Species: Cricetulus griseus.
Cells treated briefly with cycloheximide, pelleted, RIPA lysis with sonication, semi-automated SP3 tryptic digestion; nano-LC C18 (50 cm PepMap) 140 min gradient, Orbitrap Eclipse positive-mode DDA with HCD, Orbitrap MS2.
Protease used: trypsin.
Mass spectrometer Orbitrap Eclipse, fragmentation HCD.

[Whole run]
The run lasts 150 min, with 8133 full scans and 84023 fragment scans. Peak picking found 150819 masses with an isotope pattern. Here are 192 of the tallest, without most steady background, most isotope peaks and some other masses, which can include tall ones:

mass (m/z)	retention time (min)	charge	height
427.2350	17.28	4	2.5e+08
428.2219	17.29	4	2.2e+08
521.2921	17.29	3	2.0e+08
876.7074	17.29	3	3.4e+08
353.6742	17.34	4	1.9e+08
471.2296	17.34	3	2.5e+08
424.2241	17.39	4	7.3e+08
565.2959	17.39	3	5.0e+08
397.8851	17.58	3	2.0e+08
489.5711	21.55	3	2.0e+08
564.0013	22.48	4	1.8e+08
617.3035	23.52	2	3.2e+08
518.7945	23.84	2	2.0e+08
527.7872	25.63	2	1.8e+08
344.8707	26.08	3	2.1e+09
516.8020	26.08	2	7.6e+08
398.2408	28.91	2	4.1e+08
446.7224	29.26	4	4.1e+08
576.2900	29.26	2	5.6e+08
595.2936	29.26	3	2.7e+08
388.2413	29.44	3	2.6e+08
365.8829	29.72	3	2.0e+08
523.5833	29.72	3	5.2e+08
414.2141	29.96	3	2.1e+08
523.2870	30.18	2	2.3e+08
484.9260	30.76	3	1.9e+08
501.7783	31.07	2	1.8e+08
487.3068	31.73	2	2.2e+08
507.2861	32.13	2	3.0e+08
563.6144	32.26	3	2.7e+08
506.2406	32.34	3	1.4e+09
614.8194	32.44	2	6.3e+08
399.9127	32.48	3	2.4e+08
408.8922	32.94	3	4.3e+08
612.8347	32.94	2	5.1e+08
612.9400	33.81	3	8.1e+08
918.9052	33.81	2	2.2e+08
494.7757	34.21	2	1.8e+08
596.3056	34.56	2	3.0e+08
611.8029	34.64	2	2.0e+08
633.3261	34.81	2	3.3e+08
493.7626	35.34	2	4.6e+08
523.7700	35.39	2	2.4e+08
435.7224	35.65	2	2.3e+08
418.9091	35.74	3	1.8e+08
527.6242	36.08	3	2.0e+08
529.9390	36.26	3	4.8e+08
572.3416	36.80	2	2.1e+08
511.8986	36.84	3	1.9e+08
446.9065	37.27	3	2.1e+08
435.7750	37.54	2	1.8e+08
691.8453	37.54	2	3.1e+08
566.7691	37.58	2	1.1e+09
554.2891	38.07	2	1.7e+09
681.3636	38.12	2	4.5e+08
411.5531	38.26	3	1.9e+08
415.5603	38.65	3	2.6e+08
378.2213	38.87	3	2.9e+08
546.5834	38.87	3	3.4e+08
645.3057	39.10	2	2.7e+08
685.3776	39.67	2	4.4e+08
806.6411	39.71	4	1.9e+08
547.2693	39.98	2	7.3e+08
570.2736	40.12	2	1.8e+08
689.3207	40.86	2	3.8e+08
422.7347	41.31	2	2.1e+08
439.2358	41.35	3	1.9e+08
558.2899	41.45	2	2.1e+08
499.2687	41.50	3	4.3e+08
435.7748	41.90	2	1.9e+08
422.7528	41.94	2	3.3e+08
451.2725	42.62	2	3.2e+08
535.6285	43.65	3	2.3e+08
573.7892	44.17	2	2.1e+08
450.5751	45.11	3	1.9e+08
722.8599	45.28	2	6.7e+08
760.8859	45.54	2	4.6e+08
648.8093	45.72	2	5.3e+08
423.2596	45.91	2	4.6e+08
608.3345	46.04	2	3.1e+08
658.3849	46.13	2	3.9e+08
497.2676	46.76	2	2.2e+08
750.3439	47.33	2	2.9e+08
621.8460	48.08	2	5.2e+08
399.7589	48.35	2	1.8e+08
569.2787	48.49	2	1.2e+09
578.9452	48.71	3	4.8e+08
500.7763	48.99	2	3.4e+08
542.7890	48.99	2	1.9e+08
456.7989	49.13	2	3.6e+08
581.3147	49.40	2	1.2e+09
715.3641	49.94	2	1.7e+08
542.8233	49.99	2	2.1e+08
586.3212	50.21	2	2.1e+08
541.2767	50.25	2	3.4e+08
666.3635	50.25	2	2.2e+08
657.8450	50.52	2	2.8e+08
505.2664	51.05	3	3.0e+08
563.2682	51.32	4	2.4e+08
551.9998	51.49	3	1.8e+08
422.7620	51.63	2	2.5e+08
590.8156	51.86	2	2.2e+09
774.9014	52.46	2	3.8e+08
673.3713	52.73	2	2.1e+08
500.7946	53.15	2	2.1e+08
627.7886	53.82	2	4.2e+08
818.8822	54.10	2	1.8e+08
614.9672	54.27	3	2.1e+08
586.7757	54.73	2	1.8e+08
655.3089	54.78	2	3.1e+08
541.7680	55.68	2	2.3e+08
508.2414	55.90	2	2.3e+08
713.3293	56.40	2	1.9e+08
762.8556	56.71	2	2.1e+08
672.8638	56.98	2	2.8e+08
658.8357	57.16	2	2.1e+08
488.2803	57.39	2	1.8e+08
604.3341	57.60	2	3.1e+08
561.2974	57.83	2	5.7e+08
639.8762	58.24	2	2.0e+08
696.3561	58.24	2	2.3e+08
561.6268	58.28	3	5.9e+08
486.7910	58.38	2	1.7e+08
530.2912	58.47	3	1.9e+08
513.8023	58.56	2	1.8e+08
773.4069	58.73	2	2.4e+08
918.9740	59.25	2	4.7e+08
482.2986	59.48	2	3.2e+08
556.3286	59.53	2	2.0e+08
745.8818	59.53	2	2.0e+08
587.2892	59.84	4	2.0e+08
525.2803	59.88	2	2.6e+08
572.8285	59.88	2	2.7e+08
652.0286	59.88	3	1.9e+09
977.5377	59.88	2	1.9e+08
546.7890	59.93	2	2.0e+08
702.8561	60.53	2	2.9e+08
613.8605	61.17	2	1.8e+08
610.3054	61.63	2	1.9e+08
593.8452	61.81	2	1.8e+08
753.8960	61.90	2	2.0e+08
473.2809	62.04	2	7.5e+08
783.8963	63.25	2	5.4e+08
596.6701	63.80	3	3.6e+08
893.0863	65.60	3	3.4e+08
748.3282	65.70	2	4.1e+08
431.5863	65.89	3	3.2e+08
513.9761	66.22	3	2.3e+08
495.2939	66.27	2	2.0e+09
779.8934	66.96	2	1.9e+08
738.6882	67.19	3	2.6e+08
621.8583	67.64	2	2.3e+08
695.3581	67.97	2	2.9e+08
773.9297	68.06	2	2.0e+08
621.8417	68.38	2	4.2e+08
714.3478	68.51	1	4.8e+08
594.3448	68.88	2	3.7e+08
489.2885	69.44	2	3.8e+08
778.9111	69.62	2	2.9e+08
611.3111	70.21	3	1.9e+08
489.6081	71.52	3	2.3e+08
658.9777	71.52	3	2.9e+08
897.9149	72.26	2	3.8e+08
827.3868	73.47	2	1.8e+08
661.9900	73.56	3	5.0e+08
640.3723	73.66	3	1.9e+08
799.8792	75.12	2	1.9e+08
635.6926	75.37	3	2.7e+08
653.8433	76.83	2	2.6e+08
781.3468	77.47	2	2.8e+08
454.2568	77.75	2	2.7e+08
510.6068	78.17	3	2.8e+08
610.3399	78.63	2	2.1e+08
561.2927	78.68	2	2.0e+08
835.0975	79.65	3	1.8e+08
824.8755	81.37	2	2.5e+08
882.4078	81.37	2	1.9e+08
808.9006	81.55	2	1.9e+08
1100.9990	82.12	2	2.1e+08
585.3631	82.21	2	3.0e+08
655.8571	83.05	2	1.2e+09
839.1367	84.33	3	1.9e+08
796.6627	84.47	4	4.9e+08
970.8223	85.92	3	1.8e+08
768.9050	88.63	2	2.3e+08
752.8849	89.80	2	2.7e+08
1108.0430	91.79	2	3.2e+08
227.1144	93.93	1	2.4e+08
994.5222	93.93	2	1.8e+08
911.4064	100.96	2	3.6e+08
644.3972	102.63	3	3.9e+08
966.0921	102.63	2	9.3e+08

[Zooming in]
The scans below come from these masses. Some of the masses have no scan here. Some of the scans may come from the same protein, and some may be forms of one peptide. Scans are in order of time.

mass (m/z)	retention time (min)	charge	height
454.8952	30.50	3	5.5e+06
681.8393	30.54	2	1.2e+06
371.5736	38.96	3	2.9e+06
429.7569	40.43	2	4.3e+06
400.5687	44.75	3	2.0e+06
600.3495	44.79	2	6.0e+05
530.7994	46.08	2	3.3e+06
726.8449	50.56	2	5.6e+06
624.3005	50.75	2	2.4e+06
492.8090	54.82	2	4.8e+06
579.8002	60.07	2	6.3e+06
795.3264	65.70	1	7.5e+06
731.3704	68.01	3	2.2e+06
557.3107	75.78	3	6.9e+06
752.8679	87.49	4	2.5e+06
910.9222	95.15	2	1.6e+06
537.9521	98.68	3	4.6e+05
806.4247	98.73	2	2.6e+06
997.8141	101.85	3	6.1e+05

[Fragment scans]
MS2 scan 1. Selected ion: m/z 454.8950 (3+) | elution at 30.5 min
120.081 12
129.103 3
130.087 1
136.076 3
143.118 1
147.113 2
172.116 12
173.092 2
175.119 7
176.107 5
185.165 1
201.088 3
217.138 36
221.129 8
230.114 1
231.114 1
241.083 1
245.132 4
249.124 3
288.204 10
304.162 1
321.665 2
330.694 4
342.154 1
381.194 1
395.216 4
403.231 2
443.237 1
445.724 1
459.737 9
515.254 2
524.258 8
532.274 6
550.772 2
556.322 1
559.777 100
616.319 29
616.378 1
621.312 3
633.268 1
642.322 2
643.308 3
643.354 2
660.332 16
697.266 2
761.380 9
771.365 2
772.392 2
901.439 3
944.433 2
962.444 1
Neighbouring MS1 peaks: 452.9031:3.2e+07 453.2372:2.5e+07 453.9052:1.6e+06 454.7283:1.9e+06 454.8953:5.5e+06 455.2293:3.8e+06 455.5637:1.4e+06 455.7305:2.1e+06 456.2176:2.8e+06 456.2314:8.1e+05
Top candidate: MIAEEESLRER
Match confidence: 0.99
Not ruled out: none
From: Protein regulator of cytokinesis 1 (Prc1, A0A8C2LWU1)
Peaks accounted for: 175.119 = y1 +R, 304.162 = y2 +E, 330.694 = y5++ +SLR, 395.216 = y6++ +E, 459.737 = y7++ +E, 524.258 = y8++ +E, 559.777 = y9++ +A, 616.319 = y10++ +I, 245.132 = b2 +MI, 443.237 = y3-NH3, 556.322 = y4-NH3, 643.354 = y5-NH3, 772.392 = y6-NH3, 901.439 = y7-NH3, 515.254 = y8-H2O++, 550.772 = y9-H2O++, 217.138 = a2, 173.092 = internal AE-CO, 201.088 = internal AE

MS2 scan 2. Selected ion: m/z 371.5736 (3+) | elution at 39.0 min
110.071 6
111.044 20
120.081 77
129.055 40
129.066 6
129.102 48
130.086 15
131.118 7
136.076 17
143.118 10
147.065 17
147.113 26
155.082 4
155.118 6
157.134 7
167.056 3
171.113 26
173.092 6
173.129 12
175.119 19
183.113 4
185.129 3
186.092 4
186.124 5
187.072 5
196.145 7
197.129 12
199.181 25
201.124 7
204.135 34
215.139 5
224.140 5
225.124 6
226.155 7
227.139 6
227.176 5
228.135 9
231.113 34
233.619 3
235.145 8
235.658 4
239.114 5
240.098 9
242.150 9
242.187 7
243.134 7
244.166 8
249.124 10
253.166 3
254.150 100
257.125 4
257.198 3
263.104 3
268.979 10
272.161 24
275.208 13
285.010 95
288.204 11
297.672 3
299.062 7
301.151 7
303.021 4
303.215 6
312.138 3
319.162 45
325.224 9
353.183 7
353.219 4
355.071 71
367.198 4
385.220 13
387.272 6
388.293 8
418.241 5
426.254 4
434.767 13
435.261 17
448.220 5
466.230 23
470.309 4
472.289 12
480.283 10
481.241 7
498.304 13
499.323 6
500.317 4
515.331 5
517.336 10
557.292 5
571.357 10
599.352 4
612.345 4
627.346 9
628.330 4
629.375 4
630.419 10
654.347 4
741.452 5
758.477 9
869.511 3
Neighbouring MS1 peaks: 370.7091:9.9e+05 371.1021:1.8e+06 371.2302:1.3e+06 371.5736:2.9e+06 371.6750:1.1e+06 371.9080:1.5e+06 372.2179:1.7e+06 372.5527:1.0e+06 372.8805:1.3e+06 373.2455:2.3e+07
Top candidate: LLQQLEIKK
Match confidence: 0.90
Not ruled out: none
From: Protein regulator of cytokinesis 1 (Prc1, A0A8C2LWU1)
Peaks accounted for: 147.113 = y1 +K, 275.208 = y2 +K, 388.293 = y3 +I, 517.336 = y4 +E, 630.419 = y5 +L, 758.477 = y6 +Q, 500.317 = y8++ +LQ, 227.176 = b2 +LL, 129.102 = y1-H2O, 130.086 = y1-NH3, 257.198 = y2-H2O, 499.323 = y4-H2O, 741.452 = y6-NH3, 869.511 = y7-NH3, 434.767 = y7-H2O++, 435.261 = y7-NH3++, 199.181 = a2

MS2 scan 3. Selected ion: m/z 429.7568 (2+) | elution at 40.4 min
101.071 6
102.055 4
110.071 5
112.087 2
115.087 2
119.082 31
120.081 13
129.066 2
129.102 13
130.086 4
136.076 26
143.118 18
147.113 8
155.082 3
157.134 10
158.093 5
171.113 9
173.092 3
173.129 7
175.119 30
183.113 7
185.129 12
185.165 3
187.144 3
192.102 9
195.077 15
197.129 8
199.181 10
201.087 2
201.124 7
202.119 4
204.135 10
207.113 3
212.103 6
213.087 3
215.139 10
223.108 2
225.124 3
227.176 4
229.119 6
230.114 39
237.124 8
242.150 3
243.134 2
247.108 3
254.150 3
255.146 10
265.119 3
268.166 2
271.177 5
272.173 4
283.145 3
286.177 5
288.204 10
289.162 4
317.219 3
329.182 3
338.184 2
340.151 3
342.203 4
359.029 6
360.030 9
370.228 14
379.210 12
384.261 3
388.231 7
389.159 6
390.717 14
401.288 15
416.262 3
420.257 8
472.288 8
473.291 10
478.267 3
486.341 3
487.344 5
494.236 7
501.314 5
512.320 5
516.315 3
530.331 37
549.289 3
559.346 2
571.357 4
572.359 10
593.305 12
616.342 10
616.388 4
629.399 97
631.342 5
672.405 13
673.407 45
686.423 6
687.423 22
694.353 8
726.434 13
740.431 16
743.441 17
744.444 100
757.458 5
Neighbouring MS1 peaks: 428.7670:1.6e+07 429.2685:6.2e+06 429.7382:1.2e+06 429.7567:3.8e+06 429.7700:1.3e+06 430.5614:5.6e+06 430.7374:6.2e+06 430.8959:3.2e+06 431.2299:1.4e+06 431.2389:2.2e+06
Top candidate: TQVELLR
Match confidence: 0.98
Not ruled out: none
From: Protein regulator of cytokinesis 1 (Prc1, A0A8C2LWU1)
Peaks accounted for: 175.119 = y1 +R, 288.204 = y2 +L, 401.288 = y3 +L, 530.331 = y4 +E, 629.399 = y5 +V, 757.458 = y6 +Q, 230.114 = b2 +TQ, 329.182 = b3 +V, 158.093 = y1-NH3, 271.177 = y2-NH3, 384.261 = y3-NH3, 512.320 = y4-H2O, 740.431 = y6-NH3, 370.228 = y6-H2O++, 212.103 = b2-H2O, 213.087 = b2-NH3, 202.119 = a2, 342.203 = internal VEL, 101.071 = imm Q, 102.055 = imm E, 112.087 = imm R-NH3

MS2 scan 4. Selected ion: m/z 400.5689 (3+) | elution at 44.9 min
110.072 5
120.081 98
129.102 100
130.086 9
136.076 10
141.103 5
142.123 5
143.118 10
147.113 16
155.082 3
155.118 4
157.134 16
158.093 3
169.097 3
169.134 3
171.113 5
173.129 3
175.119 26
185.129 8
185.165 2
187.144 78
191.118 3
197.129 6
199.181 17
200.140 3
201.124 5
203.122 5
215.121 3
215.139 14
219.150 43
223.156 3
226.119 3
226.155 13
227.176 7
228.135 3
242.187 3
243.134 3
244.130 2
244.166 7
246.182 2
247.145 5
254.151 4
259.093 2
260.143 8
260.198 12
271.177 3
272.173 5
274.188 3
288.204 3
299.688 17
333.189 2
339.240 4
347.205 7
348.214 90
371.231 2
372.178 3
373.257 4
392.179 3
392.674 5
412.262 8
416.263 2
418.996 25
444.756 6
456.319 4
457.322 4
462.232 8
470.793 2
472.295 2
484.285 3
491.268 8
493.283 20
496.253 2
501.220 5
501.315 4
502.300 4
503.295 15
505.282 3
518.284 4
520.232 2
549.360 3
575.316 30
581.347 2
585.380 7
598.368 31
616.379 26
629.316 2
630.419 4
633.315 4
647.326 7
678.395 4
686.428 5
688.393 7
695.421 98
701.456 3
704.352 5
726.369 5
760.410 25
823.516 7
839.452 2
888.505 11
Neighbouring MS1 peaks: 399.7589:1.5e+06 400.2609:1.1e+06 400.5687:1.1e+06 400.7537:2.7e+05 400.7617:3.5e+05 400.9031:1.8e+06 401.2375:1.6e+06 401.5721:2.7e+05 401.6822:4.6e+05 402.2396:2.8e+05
Top candidate: TLPKLEEELK
Match confidence: 0.99
Not ruled out: none
From: Protein regulator of cytokinesis 1 (Prc1, A0A8C2LWU1)
Peaks accounted for: 147.113 = y1 +K, 260.198 = y2 +L, 518.284 = y4 +EE, 647.326 = y5 +E, 760.410 = y6 +L, 888.505 = y7 +K, 444.756 = y7++, 493.283 = y8++ +P, 215.139 = b2 +TL, 129.102 = y1-H2O, 130.086 = y1-NH3, 242.187 = y2-H2O, 371.231 = y3-H2O, 629.316 = y5-H2O, 197.129 = b2-H2O, 187.144 = a2
Looks chimeric with: FVMKPPQVVR, charge 3, m/z 400.90; its peaks: 175.119 = y1, 247.145 = b2, 274.188 = y2, 373.257 = y3, 501.315 = y4, 598.368 = y5, 695.421 = y6, 823.516 = y7

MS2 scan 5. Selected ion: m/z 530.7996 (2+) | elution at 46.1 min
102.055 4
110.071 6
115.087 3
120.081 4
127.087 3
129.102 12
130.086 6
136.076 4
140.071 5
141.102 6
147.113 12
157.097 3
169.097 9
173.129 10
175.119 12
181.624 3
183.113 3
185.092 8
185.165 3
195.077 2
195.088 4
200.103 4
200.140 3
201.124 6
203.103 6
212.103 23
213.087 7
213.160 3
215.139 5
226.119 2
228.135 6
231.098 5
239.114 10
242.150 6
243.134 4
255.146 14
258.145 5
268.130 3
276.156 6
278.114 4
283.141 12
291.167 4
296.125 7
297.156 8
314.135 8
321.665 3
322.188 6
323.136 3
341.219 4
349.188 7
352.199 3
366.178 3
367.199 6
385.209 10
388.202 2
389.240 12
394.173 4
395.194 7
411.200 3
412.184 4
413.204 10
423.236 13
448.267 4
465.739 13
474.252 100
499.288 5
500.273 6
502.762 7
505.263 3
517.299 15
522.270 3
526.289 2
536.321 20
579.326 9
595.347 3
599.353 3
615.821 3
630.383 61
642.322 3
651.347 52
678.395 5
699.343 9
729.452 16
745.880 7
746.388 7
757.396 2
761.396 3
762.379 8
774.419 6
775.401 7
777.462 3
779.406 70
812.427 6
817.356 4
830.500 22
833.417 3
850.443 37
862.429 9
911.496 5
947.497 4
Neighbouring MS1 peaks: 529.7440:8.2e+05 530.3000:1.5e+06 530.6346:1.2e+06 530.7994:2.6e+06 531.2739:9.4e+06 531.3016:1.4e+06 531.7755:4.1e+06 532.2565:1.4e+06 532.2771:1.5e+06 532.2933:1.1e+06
Top candidate: ETTVLQLEK
Match confidence: 0.99
Not ruled out: none
From: Protein regulator of cytokinesis 1 (Prc1, A0A8C2LWU1)
Peaks accounted for: 147.113 = y1 +K, 276.156 = y2 +E, 389.240 = y3 +L, 517.299 = y4 +Q, 630.383 = y5 +L, 729.452 = y6 +V, 830.500 = y7 +T, 231.098 = b2 +ET, 129.102 = y1-H2O, 130.086 = y1-NH3, 258.145 = y2-H2O, 499.288 = y4-H2O, 500.273 = y4-NH3, 213.087 = b2-H2O, 314.135 = b3-H2O, 413.204 = b4-H2O, 526.289 = b5-H2O, 102.055 = a1, 203.103 = a2, 341.219 = internal VLQ
Looks chimeric with: GGPAQDLTFR, charge 2, m/z 531.27; its peaks: 175.119 = y1, 212.103 = b3, 283.141 = b4, 322.188 = y2, 411.200 = b5, 423.236 = y3, 536.321 = y4, 651.347 = y5, 779.406 = y6, 850.443 = y7, 947.497 = y8

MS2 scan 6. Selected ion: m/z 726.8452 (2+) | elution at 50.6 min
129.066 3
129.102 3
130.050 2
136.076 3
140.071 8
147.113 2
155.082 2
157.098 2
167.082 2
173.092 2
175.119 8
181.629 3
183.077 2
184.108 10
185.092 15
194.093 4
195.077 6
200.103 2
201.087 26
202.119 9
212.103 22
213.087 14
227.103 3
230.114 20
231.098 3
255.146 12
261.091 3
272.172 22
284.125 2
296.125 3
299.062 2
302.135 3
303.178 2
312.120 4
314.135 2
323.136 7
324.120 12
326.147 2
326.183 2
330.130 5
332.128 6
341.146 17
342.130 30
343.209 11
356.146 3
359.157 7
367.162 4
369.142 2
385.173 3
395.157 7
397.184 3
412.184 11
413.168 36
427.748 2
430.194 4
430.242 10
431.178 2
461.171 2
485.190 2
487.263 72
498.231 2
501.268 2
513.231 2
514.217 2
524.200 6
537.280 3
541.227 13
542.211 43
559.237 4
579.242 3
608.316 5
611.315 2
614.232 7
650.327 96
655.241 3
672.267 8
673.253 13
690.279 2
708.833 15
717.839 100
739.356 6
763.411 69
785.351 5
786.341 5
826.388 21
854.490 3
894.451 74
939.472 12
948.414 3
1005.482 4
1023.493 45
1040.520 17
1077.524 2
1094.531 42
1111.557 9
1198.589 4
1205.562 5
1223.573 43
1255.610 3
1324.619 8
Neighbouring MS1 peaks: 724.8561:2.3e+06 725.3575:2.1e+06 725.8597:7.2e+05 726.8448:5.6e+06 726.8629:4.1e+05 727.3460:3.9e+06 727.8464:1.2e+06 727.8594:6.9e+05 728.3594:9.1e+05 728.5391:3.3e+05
Top candidate: QTEAEMLYGSAPR
Match confidence: 0.99
Not ruled out: none
From: Protein regulator of cytokinesis 1 (Prc1, A0A8C2LWU1)
Peaks accounted for: 175.119 = y1 +R, 272.172 = y2 +P, 343.209 = y3 +A, 430.242 = y4 +S, 487.263 = y5 +G, 650.327 = y6 +Y, 763.411 = y7 +L, 894.451 = y8 +M, 1023.493 = y9 +E, 1094.531 = y10 +A, 1223.573 = y11 +E, 1324.619 = y12 +T, 230.114 = b2 +QT, 359.157 = b3 +E, 430.194 = b4 +A, 559.237 = b5 +E, 690.279 = b6 +M, 255.146 = y2-NH3, 326.183 = y3-NH3, 1005.482 = y9-H2O, 1205.562 = y11-H2O, 212.103 = b2-H2O, 213.087 = b2-NH3, 341.146 = b3-H2O, 342.130 = b3-NH3, 412.184 = b4-H2O, 413.168 = b4-NH3, 541.227 = b5-H2O, 542.211 = b5-NH3, 672.267 = b6-H2O, 673.253 = b6-NH3, 785.351 = b7-H2O, 786.341 = b7-NH3, 948.414 = b8-H2O, 202.119 = a2, 717.839 = p-H2O++, 173.092 = internal EA-CO, 183.077 = internal EA-H2O, 201.087 = internal EA, 231.098 = internal TE, 261.091 = internal EM, 284.125 = internal TEA-H2O, 302.135 = internal TEA, 312.120 = internal EAE-H2O, 330.130 = internal EAE, 332.128 = internal AEM, 431.178 = internal TEAE, 461.171 = internal EAEM, 136.076 = imm Y

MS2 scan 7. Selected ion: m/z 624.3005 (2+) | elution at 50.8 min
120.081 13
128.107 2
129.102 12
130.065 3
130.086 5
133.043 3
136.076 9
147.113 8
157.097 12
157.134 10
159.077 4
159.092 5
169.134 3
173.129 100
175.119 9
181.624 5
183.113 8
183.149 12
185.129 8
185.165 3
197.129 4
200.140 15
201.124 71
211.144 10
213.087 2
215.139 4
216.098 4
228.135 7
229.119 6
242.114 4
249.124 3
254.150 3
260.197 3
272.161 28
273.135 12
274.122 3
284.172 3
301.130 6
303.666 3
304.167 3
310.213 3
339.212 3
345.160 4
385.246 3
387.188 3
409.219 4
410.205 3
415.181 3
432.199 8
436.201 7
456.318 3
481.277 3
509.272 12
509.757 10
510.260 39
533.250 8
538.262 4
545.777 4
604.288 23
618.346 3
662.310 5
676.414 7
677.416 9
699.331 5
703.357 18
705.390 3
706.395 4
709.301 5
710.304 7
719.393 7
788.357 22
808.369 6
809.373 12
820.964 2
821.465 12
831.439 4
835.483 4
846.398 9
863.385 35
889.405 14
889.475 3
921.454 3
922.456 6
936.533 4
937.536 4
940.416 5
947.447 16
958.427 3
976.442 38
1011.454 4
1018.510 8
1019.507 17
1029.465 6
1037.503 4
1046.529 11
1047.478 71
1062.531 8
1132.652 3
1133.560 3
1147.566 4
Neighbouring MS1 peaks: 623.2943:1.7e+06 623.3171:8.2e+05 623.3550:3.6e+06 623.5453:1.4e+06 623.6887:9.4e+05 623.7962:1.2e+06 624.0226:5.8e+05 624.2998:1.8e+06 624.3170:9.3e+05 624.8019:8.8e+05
Top candidate: SIASTYSEFSR
Match confidence: 0.99
Not ruled out: none
From: a variant or close relative of Protein regulator of cytokinesis 1 (Prc1, A0A8C2LWU1)
Peaks accounted for: 175.119 = y1 +R, 409.219 = y3 +FS, 538.262 = y4 +E, 788.357 = y6 +YS, 889.405 = y7 +T, 976.442 = y8 +S, 1047.478 = y9 +A, 201.124 = b2 +SI, 272.161 = b3 +A, 436.201 = y7-H2O++, 958.427 = y8-H2O, 1029.465 = y9-H2O, 183.113 = b2-H2O, 254.150 = b3-H2O, 173.129 = a2, 159.077 = internal AS, 120.081 = imm F, 136.076 = imm Y
Looks chimeric with: LADDLTTLQEK, charge 2, m/z 623.83; its peaks: 147.113 = y1, 185.129 = b2, 415.181 = b4, 618.346 = y5, 719.393 = y6, 1062.531 = y9

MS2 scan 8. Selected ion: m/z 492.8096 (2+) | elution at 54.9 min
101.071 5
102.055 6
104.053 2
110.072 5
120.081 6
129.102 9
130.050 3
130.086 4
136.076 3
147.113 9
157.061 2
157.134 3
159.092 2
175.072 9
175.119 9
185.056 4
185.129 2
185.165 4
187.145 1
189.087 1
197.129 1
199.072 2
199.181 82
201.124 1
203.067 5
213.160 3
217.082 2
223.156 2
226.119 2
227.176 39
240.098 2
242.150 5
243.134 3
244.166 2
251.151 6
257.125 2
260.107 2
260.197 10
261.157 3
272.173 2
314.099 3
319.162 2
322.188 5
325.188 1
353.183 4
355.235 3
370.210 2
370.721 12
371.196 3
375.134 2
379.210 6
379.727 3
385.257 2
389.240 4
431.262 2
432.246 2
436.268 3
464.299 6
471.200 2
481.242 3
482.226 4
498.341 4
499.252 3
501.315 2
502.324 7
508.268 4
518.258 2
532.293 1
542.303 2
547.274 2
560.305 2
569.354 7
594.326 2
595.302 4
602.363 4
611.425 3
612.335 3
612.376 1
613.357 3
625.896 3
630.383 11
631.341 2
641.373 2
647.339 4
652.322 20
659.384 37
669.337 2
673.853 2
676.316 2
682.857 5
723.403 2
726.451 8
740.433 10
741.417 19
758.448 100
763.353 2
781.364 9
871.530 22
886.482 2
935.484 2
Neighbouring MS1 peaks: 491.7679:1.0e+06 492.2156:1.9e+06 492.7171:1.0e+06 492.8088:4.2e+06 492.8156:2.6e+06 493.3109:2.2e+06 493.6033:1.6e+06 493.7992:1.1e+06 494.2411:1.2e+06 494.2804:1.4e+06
Against scan 2, the neutral mass is about 128.09 Da lighter. Recurring here: scan 2's b2 and y1. Shifted by that mass, divided by the ion's charge: scan 2's y3 to 260.197 (y2 here), y4 to 389.240 (y3 here), y5 to 502.324 (y4 here), y6 to 630.383 (y5 here), y8++ to 436.268 (y7++ here).
Top candidate: LLQQLEIK
Match confidence: 0.99
Not ruled out: none
From: Protein regulator of cytokinesis 1 (Prc1, A0A8C2LWU1)
Peaks accounted for: 147.113 = y1 +K, 260.197 = y2 +I, 389.240 = y3 +E, 502.324 = y4 +L, 630.383 = y5 +Q, 758.448 = y6 +Q, 379.727 = y6++, 871.530 = y7 +L, 436.268 = y7++, 227.176 = b2 +LL, 355.235 = b3 +Q, 129.102 = y1-H2O, 130.086 = y1-NH3, 612.376 = y5-H2O, 613.357 = y5-NH3, 740.433 = y6-H2O, 741.417 = y6-NH3, 370.721 = y6-H2O++, 199.181 = a2, 242.150 = internal LQ, 243.134 = internal LE, 257.125 = internal QQ, 353.183 = internal QLE-H2O, 370.210 = internal LQQ, 371.196 = internal QLE, 499.252 = internal QQLE, 101.071 = imm Q, 102.055 = imm E
Looks chimeric with: VC[Carbamidomethyl]DIILPR, charge 2, m/z 493.28; its peaks: 175.119 = y1, 260.107 = b2, 272.173 = y2, 375.134 = b3, 385.257 = y3, 498.341 = y4, 611.425 = y5, 726.451 = y6, 886.482 = y7

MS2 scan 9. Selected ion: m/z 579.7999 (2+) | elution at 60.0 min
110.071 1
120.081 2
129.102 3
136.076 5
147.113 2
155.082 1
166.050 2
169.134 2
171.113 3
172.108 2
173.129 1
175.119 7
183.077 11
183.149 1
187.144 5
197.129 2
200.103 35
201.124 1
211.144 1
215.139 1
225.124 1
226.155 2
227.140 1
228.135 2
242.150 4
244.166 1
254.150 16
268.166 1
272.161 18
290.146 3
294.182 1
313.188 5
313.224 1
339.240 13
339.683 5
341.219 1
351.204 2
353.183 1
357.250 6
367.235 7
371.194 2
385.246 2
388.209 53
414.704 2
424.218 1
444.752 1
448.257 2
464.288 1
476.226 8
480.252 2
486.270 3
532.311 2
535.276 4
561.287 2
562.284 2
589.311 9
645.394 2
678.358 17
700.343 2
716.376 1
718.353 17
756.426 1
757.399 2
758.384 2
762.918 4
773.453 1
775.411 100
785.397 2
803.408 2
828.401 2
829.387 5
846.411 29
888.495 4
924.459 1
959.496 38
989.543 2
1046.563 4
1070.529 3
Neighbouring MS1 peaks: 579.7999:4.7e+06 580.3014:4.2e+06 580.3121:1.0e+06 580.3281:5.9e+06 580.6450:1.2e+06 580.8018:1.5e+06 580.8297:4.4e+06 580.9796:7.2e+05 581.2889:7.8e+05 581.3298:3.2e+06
Top candidate: AQIQELWDR
Match confidence: 0.99
Not ruled out: none
From: Protein regulator of cytokinesis 1 (Prc1, A0A8C2LWU1)
Peaks accounted for: 175.119 = y1 +R, 290.146 = y2 +D, 476.226 = y3 +W, 589.311 = y4 +L, 718.353 = y5 +E, 846.411 = y6 +Q, 959.496 = y7 +I, 480.252 = y7++, 200.103 = b2 +AQ, 313.188 = b3 +I, 700.343 = y5-H2O, 828.401 = y6-H2O, 829.387 = y6-NH3, 414.704 = y6-H2O++, 1070.529 = y8-NH3, 535.276 = y8-H2O++, 183.077 = b2-NH3, 424.218 = b4-NH3, 172.108 = a2, 353.183 = internal IQE-H2O, 371.194 = internal IQE
Looks chimeric with: MRVESLSYQLSGLQK, charge 3, m/z 580.31; its peaks: 147.113 = y1, 532.311 = y5, 645.394 = y6, 716.376 = b6, 773.453 = y7, 803.408 = b7

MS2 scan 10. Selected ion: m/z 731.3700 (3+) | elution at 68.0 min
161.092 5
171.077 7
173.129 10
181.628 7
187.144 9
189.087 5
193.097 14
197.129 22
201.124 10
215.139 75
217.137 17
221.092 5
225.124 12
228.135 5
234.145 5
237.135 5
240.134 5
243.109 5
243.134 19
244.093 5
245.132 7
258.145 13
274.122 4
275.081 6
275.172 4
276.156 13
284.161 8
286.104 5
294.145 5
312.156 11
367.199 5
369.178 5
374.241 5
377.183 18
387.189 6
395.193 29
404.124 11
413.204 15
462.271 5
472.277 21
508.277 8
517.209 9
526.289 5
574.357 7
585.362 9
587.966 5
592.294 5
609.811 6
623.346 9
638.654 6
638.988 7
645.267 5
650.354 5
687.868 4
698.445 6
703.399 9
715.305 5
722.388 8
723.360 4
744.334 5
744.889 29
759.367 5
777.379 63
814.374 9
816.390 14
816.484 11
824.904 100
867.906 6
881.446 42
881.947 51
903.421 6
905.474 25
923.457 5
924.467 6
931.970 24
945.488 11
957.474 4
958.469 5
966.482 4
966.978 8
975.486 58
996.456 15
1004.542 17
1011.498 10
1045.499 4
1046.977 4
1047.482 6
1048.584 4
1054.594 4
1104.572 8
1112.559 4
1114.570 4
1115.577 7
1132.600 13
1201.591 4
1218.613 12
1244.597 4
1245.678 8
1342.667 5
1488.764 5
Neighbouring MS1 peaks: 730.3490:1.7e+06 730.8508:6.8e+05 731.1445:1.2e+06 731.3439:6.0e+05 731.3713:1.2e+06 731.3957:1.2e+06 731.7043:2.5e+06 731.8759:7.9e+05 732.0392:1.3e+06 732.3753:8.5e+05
Top candidate: ELSTLC[Carbamidomethyl]NELQVKPFQEEK
Match confidence: 0.99
Not ruled out: none
From: Protein regulator of cytokinesis 1 (Prc1, A0A8C2LWU1)
Peaks accounted for: 276.156 = y2 +EK, 777.379 = y6, 905.474 = y7 +K, 1004.542 = y8 +V, 1132.600 = y9 +Q, 1245.678 = y10 +L, 623.346 = y10++, 687.868 = y11++ +E, 1488.764 = y12 +N, 744.889 = y12++, 824.904 = y13++ +C[Carbamidomethyl], 881.446 = y14++ +L, 931.970 = y15++ +T, 975.486 = y16++ +S, 243.134 = b2 +EL, 258.145 = y2-H2O, 387.189 = y3-H2O, 759.367 = y6-H2O, 1115.577 = y9-NH3, 816.390 = y13-NH3++, 923.457 = y15-NH3++, 966.482 = y16-H2O++, 966.978 = y16-NH3++, 225.124 = b2-H2O, 312.156 = b3-H2O, 413.204 = b4-H2O, 526.289 = b5-H2O, 215.139 = a2, 161.092 = internal ST-CO, 171.077 = internal ST-H2O, 173.129 = internal LS-CO, 189.087 = internal ST, 201.124 = internal LS, 228.135 = internal QV, 244.093 = internal NE, 274.122 = internal LC[Carbamidomethyl], 275.081 = internal C[Carbamidomethyl]N, 404.124 = internal C[Carbamidomethyl]NE, 517.209 = internal LC[Carbamidomethyl]NE, 881.947 = y14++ 13C

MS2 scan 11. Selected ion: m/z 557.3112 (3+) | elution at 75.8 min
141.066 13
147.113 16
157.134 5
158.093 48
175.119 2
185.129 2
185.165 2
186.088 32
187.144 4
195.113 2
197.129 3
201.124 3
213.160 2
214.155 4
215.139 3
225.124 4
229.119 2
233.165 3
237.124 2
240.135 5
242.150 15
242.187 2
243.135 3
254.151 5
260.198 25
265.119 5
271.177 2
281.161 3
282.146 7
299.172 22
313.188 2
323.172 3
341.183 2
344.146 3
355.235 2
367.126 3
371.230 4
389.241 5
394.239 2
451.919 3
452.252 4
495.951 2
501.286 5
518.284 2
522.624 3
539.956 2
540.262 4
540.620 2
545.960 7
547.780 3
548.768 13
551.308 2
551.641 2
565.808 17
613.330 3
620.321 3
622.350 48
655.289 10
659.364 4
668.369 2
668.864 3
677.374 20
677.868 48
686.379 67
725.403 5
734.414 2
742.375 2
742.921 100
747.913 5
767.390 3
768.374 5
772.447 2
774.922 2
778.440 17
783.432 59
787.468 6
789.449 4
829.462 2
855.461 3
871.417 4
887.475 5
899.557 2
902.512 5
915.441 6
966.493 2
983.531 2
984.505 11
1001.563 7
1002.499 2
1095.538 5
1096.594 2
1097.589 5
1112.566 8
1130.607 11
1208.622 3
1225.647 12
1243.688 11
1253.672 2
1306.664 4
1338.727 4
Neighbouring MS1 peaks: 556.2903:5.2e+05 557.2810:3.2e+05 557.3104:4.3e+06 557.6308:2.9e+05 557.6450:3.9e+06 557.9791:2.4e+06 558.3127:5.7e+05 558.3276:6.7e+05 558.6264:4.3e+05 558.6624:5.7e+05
Top candidate: NALQLEVDRLEELK
Match confidence: 0.99
Not ruled out: none
From: Protein regulator of cytokinesis 1 (Prc1, A0A8C2LWU1)
Peaks accounted for: 147.113 = y1 +K, 260.198 = y2 +L, 389.241 = y3 +E, 518.284 = y4 +E, 787.468 = y6 +RL, 394.239 = y6++, 1001.563 = y8 +VD, 501.286 = y8++, 1130.607 = y9 +E, 565.808 = y9++, 1243.688 = y10 +L, 622.350 = y10++, 686.379 = y11++ +Q, 742.921 = y12++ +L, 778.440 = y13++ +A, 186.088 = b2 +NA, 299.172 = b3 +L, 242.187 = y2-H2O, 371.230 = y3-H2O, 677.374 = y11-H2O++, 677.868 = y11-NH3++, 734.414 = y12-NH3++, 281.161 = b3-H2O, 282.146 = b3-NH3, 158.093 = a2, 271.177 = a3, 551.308 = p-H2O+++, 157.134 = internal AL-CO, 185.129 = internal AL, 214.155 = internal LQ-CO, 215.139 = internal LE-CO, 225.124 = internal LE-H2O, 242.150 = internal LQ, 243.135 = internal LE, 313.188 = internal ALQ, 355.235 = internal LQL, 551.641 = p-H2O+++ 13C
Looks chimeric with: LDDLINWAR, charge 2, m/z 558.30; its peaks: 175.119 = y1, 229.119 = b2, 344.146 = b3, 659.364 = y5, 772.447 = y6, 887.475 = y7, 1002.499 = y8

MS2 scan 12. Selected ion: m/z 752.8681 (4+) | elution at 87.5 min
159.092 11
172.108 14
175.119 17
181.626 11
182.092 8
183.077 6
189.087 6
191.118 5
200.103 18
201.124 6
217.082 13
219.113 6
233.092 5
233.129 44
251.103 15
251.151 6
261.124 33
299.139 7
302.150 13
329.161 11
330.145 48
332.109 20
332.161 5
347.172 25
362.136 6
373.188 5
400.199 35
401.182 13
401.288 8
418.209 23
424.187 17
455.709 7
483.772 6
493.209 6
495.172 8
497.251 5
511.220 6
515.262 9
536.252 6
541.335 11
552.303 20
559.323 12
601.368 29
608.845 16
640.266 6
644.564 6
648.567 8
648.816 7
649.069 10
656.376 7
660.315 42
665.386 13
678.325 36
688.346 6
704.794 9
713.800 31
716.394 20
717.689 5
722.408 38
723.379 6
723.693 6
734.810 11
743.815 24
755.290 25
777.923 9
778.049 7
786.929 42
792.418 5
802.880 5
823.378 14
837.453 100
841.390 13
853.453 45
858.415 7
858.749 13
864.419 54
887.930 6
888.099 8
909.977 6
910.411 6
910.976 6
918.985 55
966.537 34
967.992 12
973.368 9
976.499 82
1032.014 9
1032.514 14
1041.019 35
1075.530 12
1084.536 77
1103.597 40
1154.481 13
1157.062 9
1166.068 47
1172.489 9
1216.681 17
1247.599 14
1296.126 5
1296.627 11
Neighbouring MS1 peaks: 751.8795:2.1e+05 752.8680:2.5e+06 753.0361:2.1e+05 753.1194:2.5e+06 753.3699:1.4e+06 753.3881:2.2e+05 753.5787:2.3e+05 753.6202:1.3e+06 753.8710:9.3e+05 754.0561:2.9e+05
Top candidate: QAFAPYYSEDYTENLLHLHDAEIIR
Match confidence: 0.99
Not ruled out: none
From: Protein regulator of cytokinesis 1 (Prc1, A0A8C2LWU1)
Peaks accounted for: 175.119 = y1 +R, 401.288 = y3 +II, 601.368 = y5 +AE, 716.394 = y6 +D, 853.453 = y7 +H, 966.537 = y8 +L, 483.772 = y8++, 1103.597 = y9 +H, 552.303 = y9++, 1216.681 = y10 +L, 608.845 = y10++, 665.386 = y11++ +L, 722.408 = y12++ +N, 786.929 = y13++ +E, 837.453 = y14++ +T, 918.985 = y15++ +Y, 976.499 = y16++ +D, 1041.019 = y17++ +E, 1084.536 = y18++ +S, 1166.068 = y19++ +Y, 1247.599 = y20++ +Y, 1296.126 = y21++ +P, 864.419 = y21+++, 888.099 = y22+++ +A, 200.103 = b2 +QA, 347.172 = b3 +F, 418.209 = b4 +A, 515.262 = b5 +P, 678.325 = b6 +Y, 841.390 = b7 +Y, 1172.489 = b10 +SED, 656.376 = y11-H2O++, 777.923 = y13-H2O++, 909.977 = y15-H2O++, 967.992 = y16-NH3++, 1032.014 = y17-H2O++, 1032.514 = y17-NH3++, 1075.530 = y18-H2O++, 1157.062 = y19-H2O++, 182.092 = b2-H2O, 183.077 = b2-NH3, 329.161 = b3-H2O, 330.145 = b3-NH3, 400.199 = b4-H2O, 401.182 = b4-NH3, 497.251 = b5-H2O, 660.315 = b6-H2O, 823.378 = b7-H2O, 910.411 = b8-H2O, 1154.481 = b10-H2O, 172.108 = a2, 189.087 = internal SE-CO, 191.118 = internal AF-CO, 217.082 = internal SE, 219.113 = internal AF, 233.092 = internal YS-H2O, 233.129 = internal PY-CO, 251.103 = internal YS, 251.151 = internal LH, 261.124 = internal PY, 332.109 = internal SED, 332.161 = internal APY, 424.187 = internal PYY, 495.172 = internal YSED, 511.220 = internal PYYS, 640.266 = internal PYYSE, 755.290 = internal PYYSED, 1296.627 = y21++ 13C

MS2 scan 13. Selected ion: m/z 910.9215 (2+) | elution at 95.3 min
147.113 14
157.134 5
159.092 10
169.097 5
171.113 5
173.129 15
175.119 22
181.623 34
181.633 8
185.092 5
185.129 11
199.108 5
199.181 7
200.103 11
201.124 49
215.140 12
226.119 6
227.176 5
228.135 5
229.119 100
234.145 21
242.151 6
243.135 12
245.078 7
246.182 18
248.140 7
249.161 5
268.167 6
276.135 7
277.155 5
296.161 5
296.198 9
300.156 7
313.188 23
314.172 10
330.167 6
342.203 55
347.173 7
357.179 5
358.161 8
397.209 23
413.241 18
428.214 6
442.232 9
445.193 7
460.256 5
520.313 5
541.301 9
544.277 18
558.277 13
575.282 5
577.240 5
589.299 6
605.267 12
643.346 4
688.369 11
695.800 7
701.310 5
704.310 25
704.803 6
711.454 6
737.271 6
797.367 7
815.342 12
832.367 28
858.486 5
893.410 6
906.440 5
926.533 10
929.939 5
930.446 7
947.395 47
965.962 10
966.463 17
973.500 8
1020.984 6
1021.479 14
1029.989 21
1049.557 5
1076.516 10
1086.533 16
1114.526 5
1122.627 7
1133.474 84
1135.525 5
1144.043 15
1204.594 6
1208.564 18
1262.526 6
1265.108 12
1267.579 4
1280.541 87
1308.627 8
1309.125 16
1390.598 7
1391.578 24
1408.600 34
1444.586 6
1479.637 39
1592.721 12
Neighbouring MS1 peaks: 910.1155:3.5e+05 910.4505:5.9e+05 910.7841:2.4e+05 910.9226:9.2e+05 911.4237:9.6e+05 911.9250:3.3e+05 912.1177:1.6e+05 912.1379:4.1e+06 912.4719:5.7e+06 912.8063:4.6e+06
Top candidate: VELAQFWDQC[Carbamidomethyl]FYSK
Match confidence: 0.99
Not ruled out: none
From: Protein regulator of cytokinesis 1 (Prc1, A0A8C2LWU1)
Peaks accounted for: 147.113 = y1 +K, 234.145 = y2 +S, 397.209 = y3 +Y, 544.277 = y4 +F, 704.310 = y5 +C[Carbamidomethyl], 832.367 = y6 +Q, 947.395 = y7 +D, 1133.474 = y8 +W, 1280.541 = y9 +F, 1408.600 = y10 +Q, 704.803 = y10++, 1479.637 = y11 +A, 1592.721 = y12 +L, 229.119 = b2 +VE, 342.203 = b3 +L, 413.241 = b4 +A, 541.301 = b5 +Q, 688.369 = b6 +F, 815.342 = y6-NH3, 1262.526 = y9-H2O, 1390.598 = y10-H2O, 1391.578 = y10-NH3, 695.800 = y10-H2O++, 201.124 = a2, 157.134 = internal LA-CO, 185.129 = internal LA, 200.103 = internal AQ, 215.140 = internal EL-CO, 243.135 = internal EL, 248.140 = internal QF-CO, 276.135 = internal QF, 296.161 = internal ELA-H2O, 313.188 = internal LAQ, 314.172 = internal ELA, 347.173 = internal AQF, 442.232 = internal ELAQ, 460.256 = internal LAQF, 577.240 = internal QFWD, 159.092 = imm W

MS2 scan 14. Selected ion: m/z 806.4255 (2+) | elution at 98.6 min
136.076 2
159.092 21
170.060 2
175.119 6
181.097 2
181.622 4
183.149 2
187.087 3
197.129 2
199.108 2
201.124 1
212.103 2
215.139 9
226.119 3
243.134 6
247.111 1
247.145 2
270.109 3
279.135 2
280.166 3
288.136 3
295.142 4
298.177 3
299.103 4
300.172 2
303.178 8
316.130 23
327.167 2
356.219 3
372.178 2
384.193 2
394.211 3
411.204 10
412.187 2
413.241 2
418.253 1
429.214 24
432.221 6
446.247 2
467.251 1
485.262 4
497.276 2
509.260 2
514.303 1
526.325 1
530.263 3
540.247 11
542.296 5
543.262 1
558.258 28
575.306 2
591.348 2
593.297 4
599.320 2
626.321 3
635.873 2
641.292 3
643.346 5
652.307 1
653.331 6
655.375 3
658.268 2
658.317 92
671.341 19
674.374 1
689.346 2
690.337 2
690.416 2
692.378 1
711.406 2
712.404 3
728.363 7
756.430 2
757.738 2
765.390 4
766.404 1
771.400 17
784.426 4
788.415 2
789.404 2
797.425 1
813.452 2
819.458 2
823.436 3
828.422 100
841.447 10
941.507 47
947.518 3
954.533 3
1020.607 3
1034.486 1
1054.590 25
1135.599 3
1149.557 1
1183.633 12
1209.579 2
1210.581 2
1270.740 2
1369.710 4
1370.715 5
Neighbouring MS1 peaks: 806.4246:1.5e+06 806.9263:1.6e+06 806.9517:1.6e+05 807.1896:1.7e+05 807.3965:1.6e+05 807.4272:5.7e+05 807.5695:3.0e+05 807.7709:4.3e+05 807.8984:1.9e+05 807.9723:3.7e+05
Top candidate: EIWELIGIPEEQR
Match confidence: 0.99
Not ruled out: none
From: Protein regulator of cytokinesis 1 (Prc1, A0A8C2LWU1)
Peaks accounted for: 175.119 = y1 +R, 303.178 = y2 +Q, 432.221 = y3 +E, 658.317 = y5 +PE, 771.400 = y6 +I, 828.422 = y7 +G, 941.507 = y8 +I, 1054.590 = y9 +L, 1183.633 = y10 +E, 1369.710 = y11 +W, 243.134 = b2 +EI, 429.214 = b3 +W, 558.258 = b4 +E, 671.341 = b5 +L, 784.426 = b6 +I, 841.447 = b7 +G, 954.533 = b8 +I, 641.292 = y5-NH3, 411.204 = b3-H2O, 540.247 = b4-H2O, 653.331 = b5-H2O, 823.436 = b7-H2O, 215.139 = a2, 530.263 = a4, 643.346 = a5, 756.430 = a6, 813.452 = a7, 797.425 = p-H2O++, 288.136 = internal WE-CO, 300.172 = internal IW, 316.130 = internal WE, 356.219 = internal ELI, 413.241 = internal ELIG, 542.296 = internal IWEL, 159.092 = imm W, 1370.715 = y11 13C

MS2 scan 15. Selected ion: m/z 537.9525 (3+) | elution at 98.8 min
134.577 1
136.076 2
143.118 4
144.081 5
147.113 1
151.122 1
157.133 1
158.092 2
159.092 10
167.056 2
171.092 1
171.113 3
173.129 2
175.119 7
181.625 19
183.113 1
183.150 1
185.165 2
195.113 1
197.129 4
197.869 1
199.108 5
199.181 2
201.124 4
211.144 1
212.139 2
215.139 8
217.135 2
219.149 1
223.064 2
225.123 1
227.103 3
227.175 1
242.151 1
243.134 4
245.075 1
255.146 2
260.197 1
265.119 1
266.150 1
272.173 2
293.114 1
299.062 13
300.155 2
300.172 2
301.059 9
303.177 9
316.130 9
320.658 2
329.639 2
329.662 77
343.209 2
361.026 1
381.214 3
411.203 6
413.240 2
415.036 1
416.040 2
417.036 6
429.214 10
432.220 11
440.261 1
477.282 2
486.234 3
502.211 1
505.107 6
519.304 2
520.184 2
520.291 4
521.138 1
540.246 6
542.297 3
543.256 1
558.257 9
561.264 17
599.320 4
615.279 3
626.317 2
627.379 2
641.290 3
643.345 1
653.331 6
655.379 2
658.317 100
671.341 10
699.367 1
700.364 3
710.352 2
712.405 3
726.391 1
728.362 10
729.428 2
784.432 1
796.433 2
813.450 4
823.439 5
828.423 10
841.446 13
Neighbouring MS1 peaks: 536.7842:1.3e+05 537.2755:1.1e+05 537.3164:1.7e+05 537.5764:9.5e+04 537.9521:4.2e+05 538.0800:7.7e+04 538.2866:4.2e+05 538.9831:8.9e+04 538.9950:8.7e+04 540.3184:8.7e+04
Same neutral mass as scan 14, at another charge and at about the same time. The peaks in common include that scan's b5, b6, b7, y1, y2, y3, y5 and y7.
Top candidate: EIWELIGIPEEQR
Match confidence: 0.99
Not ruled out: none
From: Protein regulator of cytokinesis 1 (Prc1, A0A8C2LWU1)
Peaks accounted for: 175.119 = y1 +R, 303.177 = y2 +Q, 432.220 = y3 +E, 561.264 = y4 +E, 658.317 = y5 +P, 329.662 = y5++, 828.423 = y7 +GI, 243.134 = b2 +EI, 429.214 = b3 +W, 558.257 = b4 +E, 671.341 = b5 +L, 784.432 = b6 +I, 841.446 = b7 +G, 158.092 = y1-NH3, 543.256 = y4-H2O, 641.290 = y5-NH3, 320.658 = y5-H2O++, 225.123 = b2-H2O, 411.203 = b3-H2O, 540.246 = b4-H2O, 653.331 = b5-H2O, 823.439 = b7-H2O, 215.139 = a2, 643.345 = a5, 813.450 = a7, 143.118 = internal IG-CO, 171.113 = internal IG, 183.150 = internal IP-CO, 199.108 = internal PE-CO, 199.181 = internal LI-CO, 211.144 = internal IP, 227.103 = internal PE, 227.175 = internal LI, 300.172 = internal IW, 316.130 = internal WE, 413.240 = internal ELIG, 542.297 = internal IWEL, 159.092 = imm W

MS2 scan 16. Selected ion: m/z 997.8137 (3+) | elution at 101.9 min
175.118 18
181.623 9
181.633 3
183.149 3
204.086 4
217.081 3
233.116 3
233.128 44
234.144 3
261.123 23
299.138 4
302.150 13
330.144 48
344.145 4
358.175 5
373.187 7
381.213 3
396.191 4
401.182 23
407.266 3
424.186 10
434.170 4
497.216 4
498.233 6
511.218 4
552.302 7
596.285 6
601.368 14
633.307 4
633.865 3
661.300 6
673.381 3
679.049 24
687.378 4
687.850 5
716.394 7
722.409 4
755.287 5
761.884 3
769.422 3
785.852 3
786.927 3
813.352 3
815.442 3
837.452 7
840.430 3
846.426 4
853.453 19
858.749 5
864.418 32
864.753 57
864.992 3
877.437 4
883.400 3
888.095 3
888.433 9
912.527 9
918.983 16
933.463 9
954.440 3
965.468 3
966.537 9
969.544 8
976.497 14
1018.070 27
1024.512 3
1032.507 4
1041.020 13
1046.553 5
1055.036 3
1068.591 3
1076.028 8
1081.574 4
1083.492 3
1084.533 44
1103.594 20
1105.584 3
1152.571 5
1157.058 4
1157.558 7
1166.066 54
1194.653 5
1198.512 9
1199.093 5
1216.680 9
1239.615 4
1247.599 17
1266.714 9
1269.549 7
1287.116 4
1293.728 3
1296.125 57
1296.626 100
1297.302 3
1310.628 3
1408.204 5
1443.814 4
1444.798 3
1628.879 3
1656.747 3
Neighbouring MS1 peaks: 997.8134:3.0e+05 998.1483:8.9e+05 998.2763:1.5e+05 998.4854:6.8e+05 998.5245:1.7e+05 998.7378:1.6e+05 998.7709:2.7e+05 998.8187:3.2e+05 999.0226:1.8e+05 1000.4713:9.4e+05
Relative to scan 12, the neutral mass is about 17.02 Da lighter. The peaks in common include that scan's y15++, y16++, y17++, y18++, y19++, y20++, y21++ and y22+++. Shifted by that mass: that scan's b3 to 330.144, b4 to 401.182, b5 to 498.233, b6 to 661.300.
Top candidate: [Gln->pyro-Glu]-QAFAPYYSEDYTENLLHLHDAEIIR
Match confidence: 0.99
Not ruled out: none
From: Protein regulator of cytokinesis 1 (Prc1, A0A8C2LWU1)
Peaks accounted for: 175.118 = y1 +R, 601.368 = y5, 716.394 = y6 +D, 853.453 = y7 +H, 966.537 = y8 +L, 1103.594 = y9 +H, 552.302 = y9++, 1216.680 = y10 +L, 1443.814 = y12 +NL, 722.409 = y12++, 786.927 = y13++ +E, 837.452 = y14++ +T, 918.983 = y15++ +Y, 976.497 = y16++ +D, 1041.020 = y17++ +E, 1084.533 = y18++ +S, 1166.066 = y19++ +Y, 1247.599 = y20++ +Y, 1296.125 = y21++ +P, 888.095 = y22+++ +A, 330.144 = b3 +[Gln->pyro-Glu]-QAF, 401.182 = b4 +A, 498.233 = b5 +P, 661.300 = b6 +Y, 1032.507 = y17-NH3++, 1076.028 = y18-NH3++, 1157.058 = y19-H2O++, 1157.558 = y19-NH3++, 1287.116 = y21-H2O++, 302.150 = a3, 373.187 = a4, 633.307 = a6, 217.081 = internal SE, 233.128 = internal PY-CO, 261.123 = internal PY, 424.186 = internal PYY, 511.218 = internal PYYS, 755.287 = internal PYYSED, 888.433 = y22+++ 13C, 1296.626 = y21++ 13C
Looks chimeric with: LMDHVGTEPSMKEDQVIQLMNTIFSK, charge 3, m/z 997.83; its peaks: 234.144 = y2, 381.213 = y3, 497.216 = b4, 596.285 = b5, 840.430 = y7, 883.400 = b8, 1081.574 = y9, 1194.653 = y10, 1293.728 = y11

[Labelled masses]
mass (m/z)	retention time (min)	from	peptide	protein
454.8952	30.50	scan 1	MIAEEESLRER	Prc1
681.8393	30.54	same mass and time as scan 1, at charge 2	MIAEEESLRER	Prc1
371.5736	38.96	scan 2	LLQQLEIKK	Prc1
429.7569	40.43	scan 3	TQVELLR	Prc1
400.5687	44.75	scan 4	TLPKLEEELK	Prc1
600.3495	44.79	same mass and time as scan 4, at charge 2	TLPKLEEELK	Prc1
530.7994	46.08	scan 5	ETTVLQLEK	Prc1
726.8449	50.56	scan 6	QTEAEMLYGSAPR	Prc1
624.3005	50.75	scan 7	SIASTYSEFSR	a variant or close relative of Prc1
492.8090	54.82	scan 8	LLQQLEIK	Prc1
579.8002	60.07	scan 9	AQIQELWDR	Prc1
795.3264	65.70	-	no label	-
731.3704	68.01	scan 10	ELSTLC[Carbamidomethyl]NELQVKPFQEEK	Prc1
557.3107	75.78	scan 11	NALQLEVDRLEELK	Prc1
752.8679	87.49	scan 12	QAFAPYYSEDYTENLLHLHDAEIIR	Prc1
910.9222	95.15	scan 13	VELAQFWDQC[Carbamidomethyl]FYSK	Prc1
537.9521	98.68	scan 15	EIWELIGIPEEQR	Prc1
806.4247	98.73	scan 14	EIWELIGIPEEQR	Prc1
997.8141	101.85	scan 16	[Gln->pyro-Glu]-QAFAPYYSEDYTENLLHLHDAEIIR	Prc1

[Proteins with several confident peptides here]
- Scans 1, 2, 3, 4, 5, 6, 7, 8, 9, 10, 11, 12, 13, 14, 15 and 16: 14 peptides of Protein regulator of cytokinesis 1 (Prc1, A0A8C2LWU1) or of its close relatives.